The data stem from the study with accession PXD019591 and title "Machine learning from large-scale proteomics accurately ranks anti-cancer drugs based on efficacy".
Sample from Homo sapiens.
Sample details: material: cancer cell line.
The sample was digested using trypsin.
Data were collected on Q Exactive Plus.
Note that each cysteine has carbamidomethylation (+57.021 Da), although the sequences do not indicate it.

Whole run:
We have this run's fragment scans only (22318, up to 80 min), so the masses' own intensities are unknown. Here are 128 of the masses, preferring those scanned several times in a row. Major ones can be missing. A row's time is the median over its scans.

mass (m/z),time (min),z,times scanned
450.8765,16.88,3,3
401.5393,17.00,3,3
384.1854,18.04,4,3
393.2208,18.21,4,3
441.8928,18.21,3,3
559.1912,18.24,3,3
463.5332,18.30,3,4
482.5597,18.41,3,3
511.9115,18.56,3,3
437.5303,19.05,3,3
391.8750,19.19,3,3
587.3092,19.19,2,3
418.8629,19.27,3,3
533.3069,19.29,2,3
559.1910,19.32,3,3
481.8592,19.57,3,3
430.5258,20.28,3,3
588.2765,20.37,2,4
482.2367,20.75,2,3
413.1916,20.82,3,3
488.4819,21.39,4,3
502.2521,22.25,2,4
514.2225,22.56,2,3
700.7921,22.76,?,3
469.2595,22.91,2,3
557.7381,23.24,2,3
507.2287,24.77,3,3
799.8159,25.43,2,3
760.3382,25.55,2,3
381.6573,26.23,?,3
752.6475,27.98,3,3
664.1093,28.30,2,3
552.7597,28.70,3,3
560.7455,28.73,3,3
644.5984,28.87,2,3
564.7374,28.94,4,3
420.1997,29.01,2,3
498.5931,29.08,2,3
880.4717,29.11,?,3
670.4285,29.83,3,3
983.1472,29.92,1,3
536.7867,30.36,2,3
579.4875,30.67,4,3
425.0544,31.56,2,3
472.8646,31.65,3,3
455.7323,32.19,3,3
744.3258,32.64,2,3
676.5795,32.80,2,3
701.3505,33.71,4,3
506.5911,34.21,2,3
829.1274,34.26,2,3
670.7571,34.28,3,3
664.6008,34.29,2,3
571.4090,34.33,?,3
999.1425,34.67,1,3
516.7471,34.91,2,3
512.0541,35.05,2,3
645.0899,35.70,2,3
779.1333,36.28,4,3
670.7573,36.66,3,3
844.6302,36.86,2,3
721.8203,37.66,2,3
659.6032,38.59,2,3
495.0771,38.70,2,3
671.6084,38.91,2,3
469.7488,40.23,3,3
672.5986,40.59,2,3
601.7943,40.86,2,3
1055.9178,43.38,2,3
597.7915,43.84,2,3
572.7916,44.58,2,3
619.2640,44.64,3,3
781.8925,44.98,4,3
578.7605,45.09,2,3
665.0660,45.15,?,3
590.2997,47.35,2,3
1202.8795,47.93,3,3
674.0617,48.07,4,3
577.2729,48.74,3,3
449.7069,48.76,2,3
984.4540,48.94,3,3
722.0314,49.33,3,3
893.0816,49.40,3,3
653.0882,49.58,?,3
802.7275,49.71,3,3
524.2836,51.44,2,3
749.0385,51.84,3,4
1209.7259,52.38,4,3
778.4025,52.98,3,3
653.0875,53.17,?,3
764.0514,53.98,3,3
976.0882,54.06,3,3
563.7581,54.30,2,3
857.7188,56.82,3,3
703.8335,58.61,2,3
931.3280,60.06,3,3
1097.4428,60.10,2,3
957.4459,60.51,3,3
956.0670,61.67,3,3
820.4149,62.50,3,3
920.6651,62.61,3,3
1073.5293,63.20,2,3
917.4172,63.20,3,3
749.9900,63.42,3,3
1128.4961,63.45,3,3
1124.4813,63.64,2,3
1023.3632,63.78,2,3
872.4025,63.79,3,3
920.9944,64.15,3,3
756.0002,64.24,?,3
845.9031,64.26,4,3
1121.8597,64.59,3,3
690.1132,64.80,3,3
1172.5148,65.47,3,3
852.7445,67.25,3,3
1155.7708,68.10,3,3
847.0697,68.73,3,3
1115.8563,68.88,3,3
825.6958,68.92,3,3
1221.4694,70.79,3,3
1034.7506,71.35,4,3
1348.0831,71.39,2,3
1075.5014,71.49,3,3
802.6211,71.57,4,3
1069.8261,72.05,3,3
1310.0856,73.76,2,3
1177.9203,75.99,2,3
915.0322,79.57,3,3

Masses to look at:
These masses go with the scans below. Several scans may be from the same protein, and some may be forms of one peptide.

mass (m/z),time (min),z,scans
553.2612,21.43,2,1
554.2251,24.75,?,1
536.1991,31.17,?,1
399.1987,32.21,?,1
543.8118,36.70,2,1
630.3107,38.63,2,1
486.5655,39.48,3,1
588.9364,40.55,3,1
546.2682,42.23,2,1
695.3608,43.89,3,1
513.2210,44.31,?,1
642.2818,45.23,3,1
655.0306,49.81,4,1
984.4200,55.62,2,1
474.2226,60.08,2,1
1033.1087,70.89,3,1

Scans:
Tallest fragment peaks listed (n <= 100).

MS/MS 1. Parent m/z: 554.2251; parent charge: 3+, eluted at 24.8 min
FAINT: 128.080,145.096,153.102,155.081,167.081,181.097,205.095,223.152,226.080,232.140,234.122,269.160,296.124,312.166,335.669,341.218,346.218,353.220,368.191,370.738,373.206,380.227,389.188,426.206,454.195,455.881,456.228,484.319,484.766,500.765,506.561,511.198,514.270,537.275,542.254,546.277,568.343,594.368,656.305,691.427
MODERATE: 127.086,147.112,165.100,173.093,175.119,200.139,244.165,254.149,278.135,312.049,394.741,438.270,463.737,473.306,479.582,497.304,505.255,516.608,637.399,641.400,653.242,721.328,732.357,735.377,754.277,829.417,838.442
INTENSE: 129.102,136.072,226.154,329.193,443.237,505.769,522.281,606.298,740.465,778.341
Identified fragments: 175.119 [y1]; 232.140 [y2]; 329.193 [y3]; 165.100 [y3^2]; 443.237 [y4]; 606.298 [y5]; 721.328 [y6]; 778.341 [y7]; 454.195 [y8^2]; 200.139 [b2]; 754.277 [b7]; 312.166 [y3-17]; 426.206 [y4-17]; 269.160 [b3-98]; 542.254 [b6-98]; 656.305 [b7-98]
First choice: KAS[Phospho]GSENEGDYNPGR
Est. probability: 0.55
Alternatives: KASGS[Phospho]ENEGDYNPGR, 0.40
The site of the modification is ambiguous.
Source protein: DNA topoisomerase 2-beta (TOP2B, Q02880)

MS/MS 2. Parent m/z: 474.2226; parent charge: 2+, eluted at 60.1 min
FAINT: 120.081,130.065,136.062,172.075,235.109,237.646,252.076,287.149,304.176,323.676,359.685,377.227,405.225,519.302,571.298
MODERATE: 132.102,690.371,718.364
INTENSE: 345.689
Identified fragments: 132.102 [y1]; 304.176 [b2]; 405.225 [b3]; 287.149 [b2-17]; 571.298 [b5-98]; 718.364 [b6-98]; 359.685 [b6-98^2]; 377.227 [a3]; 120.081 [imm F]
First choice: FRTPS[Phospho]FL
Est. probability: 0.99
Alternatives: n/a
Source protein: Alpha-adducin (ADD1, P35611) (or a close relative)

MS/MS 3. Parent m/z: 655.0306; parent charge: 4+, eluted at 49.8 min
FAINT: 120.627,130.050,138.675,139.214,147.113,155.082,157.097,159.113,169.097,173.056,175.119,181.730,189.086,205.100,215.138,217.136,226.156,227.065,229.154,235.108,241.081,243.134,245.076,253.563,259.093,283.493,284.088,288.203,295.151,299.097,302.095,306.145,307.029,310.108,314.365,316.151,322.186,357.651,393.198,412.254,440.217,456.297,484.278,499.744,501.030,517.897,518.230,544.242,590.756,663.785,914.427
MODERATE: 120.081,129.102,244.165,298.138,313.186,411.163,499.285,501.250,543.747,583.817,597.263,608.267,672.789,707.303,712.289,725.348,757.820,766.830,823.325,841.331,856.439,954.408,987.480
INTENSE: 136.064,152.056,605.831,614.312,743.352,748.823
Identified fragments: 147.113 [y1]; 244.165 [y2]; 411.163 [y3]; 597.263 [y5]; 712.289 [y6]; 841.331 [y7]; 954.408 [y8]; 393.198 [b7^2]; 914.427 [b8]; 543.747 [b10^2]; 608.267 [b11^2]; 672.789 [b12^2]; 766.830 [b14^2]; 129.102 [y1-18]; 226.156 [y2-18]; 313.186 [y3-98]; 157.097 [y3-98^2]; 412.254 [y4-98]; 499.285 [y5-98]; 614.312 [y6-98]; 743.352 [y7-98]; 823.325 [y7-18]; 856.439 [y8-98]; 987.480 [y9-98]; 663.785 [b12-18^2]; 707.303 [b13-18^2]; 757.820 [b14-18^2]; 173.056 [internal GD]; 189.086 [internal ST]; 215.138 [internal LE-28]; 227.065 [internal DE-18]; 241.081 [internal EE-18]; 243.134 [internal LE]; 245.076 [internal DE]; 259.093 [internal EE]; 284.088 [internal EGD-18]; 302.095 [internal EGD]; 120.081 [imm F]
First choice: SKDHFGLEGDEESTMLEDSVS[Phospho]PK
Est. probability: 0.99
Alternatives: n/a
Source protein: Talin-1 (TLN1, Q9Y490)

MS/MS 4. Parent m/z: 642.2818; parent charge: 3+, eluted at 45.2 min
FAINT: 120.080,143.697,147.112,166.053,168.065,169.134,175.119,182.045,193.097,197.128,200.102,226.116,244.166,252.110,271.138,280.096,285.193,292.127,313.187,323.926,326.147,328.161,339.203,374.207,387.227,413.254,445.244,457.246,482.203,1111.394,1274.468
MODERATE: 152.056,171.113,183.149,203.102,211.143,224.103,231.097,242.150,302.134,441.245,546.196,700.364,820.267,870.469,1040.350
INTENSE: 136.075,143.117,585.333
Identified fragments: 166.053 [y1]; 280.096 [y2]; 546.196 [y4]; 820.267 [y6]; 1040.350 [y8]; 1111.394 [y9]; 1274.468 [y10]; 171.113 [b2]; 242.150 [b3]; 313.187 [b4]; 441.245 [b5]; 143.117 [a2]; 285.193 [a4]; 183.149 [internal PL-28]; 200.102 [internal AQ]; 211.143 [internal PL]; 226.116 [internal QP]; 252.110 [internal NH]; 271.138 [internal AAQ]; 292.127 [internal YAG]; 339.203 [internal QPL]; 374.207 [internal PLY]; 445.244 [internal PLYA]; 136.075 [imm Y]
First choice: GIAAQPLYAGYCNHENM[Oxidation]
Est. probability: 0.99
Alternatives: n/a
Source protein: Beta-hexosaminidase subunit beta (HEXB, P07686)

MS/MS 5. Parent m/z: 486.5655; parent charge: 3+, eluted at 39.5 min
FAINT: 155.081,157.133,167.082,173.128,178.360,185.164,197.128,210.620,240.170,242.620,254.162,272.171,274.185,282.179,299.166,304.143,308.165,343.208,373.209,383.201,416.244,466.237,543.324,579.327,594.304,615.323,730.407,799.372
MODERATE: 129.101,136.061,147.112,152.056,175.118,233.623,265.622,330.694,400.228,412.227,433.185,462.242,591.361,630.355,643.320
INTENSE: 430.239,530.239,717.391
Identified fragments: 175.118 [y1]; 274.185 [y2]; 304.143 [b2]; 433.185 [b3]; 530.239 [b4]; 265.622 [b4^2]; 643.320 [b5]; 343.208 [y3-98]; 430.239 [y4-98]; 543.324 [y5-98]; 630.355 [y6-98]; 717.391 [y7-98]; 466.237 [b4-64]; 799.372 [b7-18]; 615.323 [a5]; 383.201 [internal REP]
First choice: M[Oxidation]REPLSSISS[Phospho]VR
Est. probability: 0.90
Alternatives: M[Oxidation]REPLSSIS[Phospho]SVR, 0.10
The site of the modification is ambiguous.
Source protein: Sphingosine 1-phosphate receptor 4 (S1PR4, O95977)

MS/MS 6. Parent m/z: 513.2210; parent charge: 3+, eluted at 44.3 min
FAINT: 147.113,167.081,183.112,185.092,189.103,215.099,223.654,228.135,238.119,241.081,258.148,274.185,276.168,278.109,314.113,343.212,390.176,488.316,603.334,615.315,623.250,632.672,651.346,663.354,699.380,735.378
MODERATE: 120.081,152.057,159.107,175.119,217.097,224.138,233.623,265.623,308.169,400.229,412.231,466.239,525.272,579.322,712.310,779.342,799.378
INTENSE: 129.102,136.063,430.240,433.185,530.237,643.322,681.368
Compared with scan 5, the neutral mass is about 79.97 Da heavier. The peaks in common include that scan's b3, b4, b4^2, b5, y1 and y2.
Identified fragments: 175.119 [y1]; 274.185 [y2]; 433.185 [b3]; 217.097 [b3^2]; 530.237 [b4]; 265.623 [b4^2]; 643.322 [b5]; 343.212 [y3-98]; 430.240 [y4-98]; 466.239 [b4-64]; 579.322 [b5-64]; 799.378 [b7-98]
First choice: M[Oxidation]REPLSS[Phospho]ISS[Phospho]VR
Est. probability: 0.55
Alternatives: M[Oxidation]REPLSS[Phospho]IS[Phospho]SVR, 0.20; M[Oxidation]REPLS[Phospho]SISS[Phospho]VR, 0.15; M[Oxidation]REPLS[Phospho]SIS[Phospho]SVR, 0.05
The site of the modification is ambiguous.
Source protein: Sphingosine 1-phosphate receptor 4 (S1PR4, O95977)

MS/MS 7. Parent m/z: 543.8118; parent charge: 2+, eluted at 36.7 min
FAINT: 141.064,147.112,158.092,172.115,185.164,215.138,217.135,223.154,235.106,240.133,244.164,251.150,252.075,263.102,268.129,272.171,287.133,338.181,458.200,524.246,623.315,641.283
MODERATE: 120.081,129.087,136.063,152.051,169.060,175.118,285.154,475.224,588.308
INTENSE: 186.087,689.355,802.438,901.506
Identified fragments: no assignments
First choice: no confident match

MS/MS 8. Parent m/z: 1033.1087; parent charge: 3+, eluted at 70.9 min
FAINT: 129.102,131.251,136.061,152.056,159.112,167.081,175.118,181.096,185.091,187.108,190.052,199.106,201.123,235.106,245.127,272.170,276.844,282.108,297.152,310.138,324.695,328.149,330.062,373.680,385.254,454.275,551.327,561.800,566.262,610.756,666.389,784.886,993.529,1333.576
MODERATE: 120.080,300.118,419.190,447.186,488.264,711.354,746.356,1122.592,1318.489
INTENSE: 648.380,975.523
Identified fragments: 175.118 [y1]; 272.170 [y2]; 385.254 [y3]; 746.356 [y6]; 373.680 [y6^2]; 1318.489 [b11]; 454.275 [y4-98]; 551.327 [y5-98]; 648.380 [y6-98]; 324.695 [y6-98^2]; 975.523 [y9-98]; 488.264 [y9-98^2]; 1122.592 [y10-98]; 561.800 [y10-98^2]; 711.354 [y13-98^2]; 784.886 [y14-98^2]; 610.756 [b11-98^2]; 1333.576 [b12-98]; 167.081 [internal PS-18]; 181.096 [internal PT-18]; 185.091 [internal PS]; 199.106 [internal PT]; 245.127 [internal FP]; 282.108 [internal PSD-18]; 300.118 [internal PSD]; 310.138 [internal PTE-18]; 328.149 [internal PTE]; 447.186 [internal FPSD]; 120.080 [imm F]
First choice: KTS[Phospho]FDQDSDVDIFPSDFPTEPPS[Phospho]LPR
Est. probability: 0.35
Alternatives: KT[Phospho]SFDQDSDVDIFPSDFPTEPPS[Phospho]LPR, 0.25; KTSFDQDS[Phospho]DVDIFPSDFPTEPPS[Phospho]LPR, 0.25
The site of the modification is ambiguous.
Source protein: DNA topoisomerase 2-beta (TOP2B, Q02880)

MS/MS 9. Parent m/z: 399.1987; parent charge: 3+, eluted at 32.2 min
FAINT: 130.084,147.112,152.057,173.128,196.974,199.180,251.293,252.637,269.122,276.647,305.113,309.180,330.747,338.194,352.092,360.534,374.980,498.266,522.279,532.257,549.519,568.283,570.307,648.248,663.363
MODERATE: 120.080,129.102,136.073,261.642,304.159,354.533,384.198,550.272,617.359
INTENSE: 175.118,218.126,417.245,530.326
Identified fragments: 175.118 [y1]; 304.159 [y2]; 417.245 [y3]; 530.326 [y4]; 617.359 [y5]; 309.180 [y5^2]; 384.198 [b4-98]; 568.283 [b6-98]; 648.248 [b6-18]
First choice: RASS[Phospho]PSLIER
Est. probability: 0.60
Alternatives: RAS[Phospho]SPSLIER, 0.40
The site of the modification is ambiguous.
Source protein: Uncharacterized protein C1orf226 (C1orf226, A1L170)

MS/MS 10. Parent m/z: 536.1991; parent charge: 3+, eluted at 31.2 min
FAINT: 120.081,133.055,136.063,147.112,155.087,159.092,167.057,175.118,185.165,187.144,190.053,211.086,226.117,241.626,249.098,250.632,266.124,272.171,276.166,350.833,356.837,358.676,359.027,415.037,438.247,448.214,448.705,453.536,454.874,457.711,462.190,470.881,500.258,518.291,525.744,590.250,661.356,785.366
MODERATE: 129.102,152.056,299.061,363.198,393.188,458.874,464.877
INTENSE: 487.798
Identified fragments: 175.118 [y1]; 276.166 [y2]; 363.198 [y3]; 500.258 [y4]; 250.632 [y4^2]; 241.626 [y4-18^2]; 358.676 [y6-98^2]; 120.081 [imm F]; 159.092 [imm W]
First choice: SSWHQS[Phospho]S[Phospho]FHSTR
Est. probability: 0.40
Alternatives: SS[Phospho]WHQSS[Phospho]FHSTR, 0.20; S[Phospho]SWHQSS[Phospho]FHSTR, 0.15; SS[Phospho]WHQS[Phospho]SFHSTR, 0.05
The site of the modification is ambiguous.
Source protein: Plakophilin-2 (PKP2, Q99959), if the peptide is right

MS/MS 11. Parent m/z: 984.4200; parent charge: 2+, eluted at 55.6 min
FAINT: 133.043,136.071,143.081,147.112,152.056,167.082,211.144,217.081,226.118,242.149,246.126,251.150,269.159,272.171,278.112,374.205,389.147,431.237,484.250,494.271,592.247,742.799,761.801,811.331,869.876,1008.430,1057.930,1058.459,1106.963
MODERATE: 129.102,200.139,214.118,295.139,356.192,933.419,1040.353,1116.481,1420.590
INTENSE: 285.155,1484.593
Identified fragments: 1040.353 [y8]; 1484.593 [y12]; 742.799 [y12^2]; 214.118 [b2]; 285.155 [b3]; 356.192 [b4]; 484.250 [b5]; 1420.590 [y12-64]; 143.081 [internal AA]; 211.144 [internal PL]; 226.118 [internal QP]; 374.205 [internal PLY]; 133.043 [imm C(cam)]
First choice: [Carbamyl]-GIAAQPLYAGYCNHENM[Oxidation]
Est. probability: 0.25
Alternatives: [Carbamyl]-GIAAQPLYAGYCNH[Oxidation]ENM, 0.10
The site of the modification is ambiguous.
Source protein: Beta-hexosaminidase subunit beta (HEXB, P07686), if the peptide is right

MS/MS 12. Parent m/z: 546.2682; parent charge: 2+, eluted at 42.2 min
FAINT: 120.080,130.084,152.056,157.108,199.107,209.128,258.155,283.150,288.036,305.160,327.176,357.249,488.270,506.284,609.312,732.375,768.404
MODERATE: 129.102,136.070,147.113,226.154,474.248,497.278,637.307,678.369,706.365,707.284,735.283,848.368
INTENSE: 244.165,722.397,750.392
Identified fragments: 147.113 [y1]; 244.165 [y2]; 357.249 [y3]; 258.155 [b2]; 735.283 [b5]; 848.368 [b6]; 129.102 [y1-18]; 130.084 [y1-17]; 226.154 [y2-18]; 327.176 [b3-98]; 474.248 [b4-98]; 637.307 [b5-98]; 750.392 [b6-98]; 497.278 [p-98^2]; 120.080 [imm F]
First choice: RTS[Phospho]FYLPK
Est. probability: 0.95
Alternatives: n/a
Source protein: Ras association domain-containing protein 1 (RASSF1, Q9NS23)

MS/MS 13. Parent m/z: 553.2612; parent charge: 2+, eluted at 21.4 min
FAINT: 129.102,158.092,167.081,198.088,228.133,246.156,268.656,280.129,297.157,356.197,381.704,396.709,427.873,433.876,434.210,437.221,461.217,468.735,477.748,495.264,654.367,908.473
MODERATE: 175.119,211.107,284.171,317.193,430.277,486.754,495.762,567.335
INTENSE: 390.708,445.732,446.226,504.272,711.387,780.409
Identified fragments: 175.119 [y1]; 246.156 [y2]; 317.193 [y3]; 430.277 [y4]; 567.335 [y5]; 284.171 [y5^2]; 654.367 [y6]; 711.387 [y7]; 356.197 [y7^2]; 228.133 [b2]; 158.092 [y1-17]; 780.409 [y8-98]; 390.708 [y8-98^2]; 908.473 [y9-98]; 211.107 [b2-17]; 297.157 [b3-98]; 504.272 [p-98^2]
First choice: VQS[Phospho]GSHLAAR
Est. probability: 0.99
Alternatives: n/a
Source protein: Catalase (CAT, P04040)

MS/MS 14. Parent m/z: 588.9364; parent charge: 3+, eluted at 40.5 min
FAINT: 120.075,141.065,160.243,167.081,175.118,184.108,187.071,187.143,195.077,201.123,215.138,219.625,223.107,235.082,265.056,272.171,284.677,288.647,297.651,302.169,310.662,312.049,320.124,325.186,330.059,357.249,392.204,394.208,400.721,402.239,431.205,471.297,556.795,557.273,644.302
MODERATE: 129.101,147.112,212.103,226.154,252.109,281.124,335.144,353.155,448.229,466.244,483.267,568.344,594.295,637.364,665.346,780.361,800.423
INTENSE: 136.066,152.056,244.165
Identified fragments: 147.112 [y1]; 244.165 [y2]; 357.249 [y3]; 471.297 [y4]; 568.344 [y5]; 284.677 [y5^2]; 252.109 [b2]; 353.155 [b3]; 466.244 [b4]; 594.295 [b5]; 297.651 [b5^2]; 665.346 [b6]; 780.361 [b7]; 129.101 [y1-18]; 226.154 [y2-18]; 637.364 [y6-98]; 800.423 [y7-98]; 400.721 [y7-98^2]; 235.082 [b2-17]; 335.144 [b3-18]; 448.229 [b4-18]; 288.647 [b5-18^2]; 184.108 [internal PN-28]; 187.071 [internal AD]; 187.143 [internal TL-28]; 212.103 [internal PN]; 215.138 [internal TL]; 265.056 [internal S[Phospho]P]; 325.186 [internal PNL]
First choice: NHTLQADSYS[Phospho]PNLPK
Est. probability: 0.98
Alternatives: n/a
Source protein: Tyrosine-protein phosphatase non-receptor type 22 (PTPN22, Q9Y2R2)

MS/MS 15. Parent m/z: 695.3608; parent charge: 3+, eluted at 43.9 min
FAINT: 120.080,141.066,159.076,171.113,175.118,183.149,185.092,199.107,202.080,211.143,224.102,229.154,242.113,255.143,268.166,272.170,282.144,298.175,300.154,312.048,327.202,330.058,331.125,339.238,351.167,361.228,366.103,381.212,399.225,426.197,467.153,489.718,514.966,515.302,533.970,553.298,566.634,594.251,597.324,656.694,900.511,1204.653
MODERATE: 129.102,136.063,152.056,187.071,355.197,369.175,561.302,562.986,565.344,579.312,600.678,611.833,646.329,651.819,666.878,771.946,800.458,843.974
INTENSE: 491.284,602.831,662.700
Identified fragments: 175.118 [y1]; 272.170 [y2]; 565.344 [y5]; 361.228 [y6^2]; 491.284 [y8^2]; 651.819 [y11^2]; 187.071 [b2]; 300.154 [b3]; 255.143 [y2-17]; 1204.653 [y11-98]; 602.831 [y11-98^2]; 666.878 [y12-98^2]; 771.946 [y14-98^2]; 800.458 [y15-98^2]; 843.974 [y16-98^2]; 900.511 [y17-98^2]; 282.144 [b3-18]; 369.175 [b4-18]; 426.197 [b5-18]; 159.076 [a2]; 662.700 [p-98^3]; 183.149 [internal PL-28]; 211.143 [internal PL]; 224.102 [internal SGP-18]; 242.113 [internal SGP]; 268.166 [internal GPL]; 339.238 [internal PLK]; 355.197 [internal LSGP]
First choice: GELSGPLKPGS[Phospho]PYRPPVPR
Est. probability: 0.99
Alternatives: n/a
Source protein: Genetic suppressor element 1 (GSE1, Q14687)

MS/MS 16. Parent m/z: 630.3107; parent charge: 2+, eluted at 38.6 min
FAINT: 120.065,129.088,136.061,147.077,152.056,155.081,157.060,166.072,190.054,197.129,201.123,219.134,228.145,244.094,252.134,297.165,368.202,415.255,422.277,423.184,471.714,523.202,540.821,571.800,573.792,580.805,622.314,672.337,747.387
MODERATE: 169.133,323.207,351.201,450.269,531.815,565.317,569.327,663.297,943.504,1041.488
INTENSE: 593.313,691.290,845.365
Identified fragments: no assignments
First choice: not identified

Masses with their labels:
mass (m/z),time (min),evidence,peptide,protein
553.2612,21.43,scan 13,VQS[Phospho]GSHLAAR,CAT
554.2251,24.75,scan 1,KAS[Phospho]GSENEGDYNPGR (site uncertain),TOP2B
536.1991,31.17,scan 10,SSWHQS[Phospho]S[Phospho]FHSTR (only a guess),"PKP2, if the peptide is right"
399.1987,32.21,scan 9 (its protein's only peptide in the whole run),RASS[Phospho]PSLIER (site uncertain),C1orf226 (rests on one peptide)
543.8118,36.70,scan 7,unlabelled,-
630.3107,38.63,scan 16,unlabelled,-
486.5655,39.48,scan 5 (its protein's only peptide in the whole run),M[Oxidation]REPLSSISS[Phospho]VR (site uncertain),S1PR4 (rests on one peptide)
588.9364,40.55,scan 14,NHTLQADSYS[Phospho]PNLPK,PTPN22
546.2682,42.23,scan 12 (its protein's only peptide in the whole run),RTS[Phospho]FYLPK,RASSF1 (rests on one peptide)
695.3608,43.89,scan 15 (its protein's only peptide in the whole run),GELSGPLKPGS[Phospho]PYRPPVPR,GSE1 (rests on one peptide)
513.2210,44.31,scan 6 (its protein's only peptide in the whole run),M[Oxidation]REPLSS[Phospho]ISS[Phospho]VR (site uncertain),S1PR4 (rests on one peptide)
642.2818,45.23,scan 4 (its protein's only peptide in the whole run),GIAAQPLYAGYCNHENM[Oxidation],HEXB (rests on one peptide)
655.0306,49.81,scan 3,SKDHFGLEGDEESTMLEDSVS[Phospho]PK,TLN1
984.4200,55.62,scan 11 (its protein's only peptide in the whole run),[Carbamyl]-GIAAQPLYAGYCNHENM[Oxidation] (only a guess),"HEXB, if the peptide is right (rests on one peptide)"
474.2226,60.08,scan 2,FRTPS[Phospho]FL,ADD1 (or a close relative)
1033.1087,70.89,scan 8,KTS[Phospho]FDQDSDVDIFPSDFPTEPPS[Phospho]LPR (site uncertain),TOP2B

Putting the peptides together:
- Scans 1 and 8: 2 peptides of DNA topoisomerase 2-beta (TOP2B, Q02880). These scans cover residues 1548-1562 and 1574-1599 of its 1626 residues.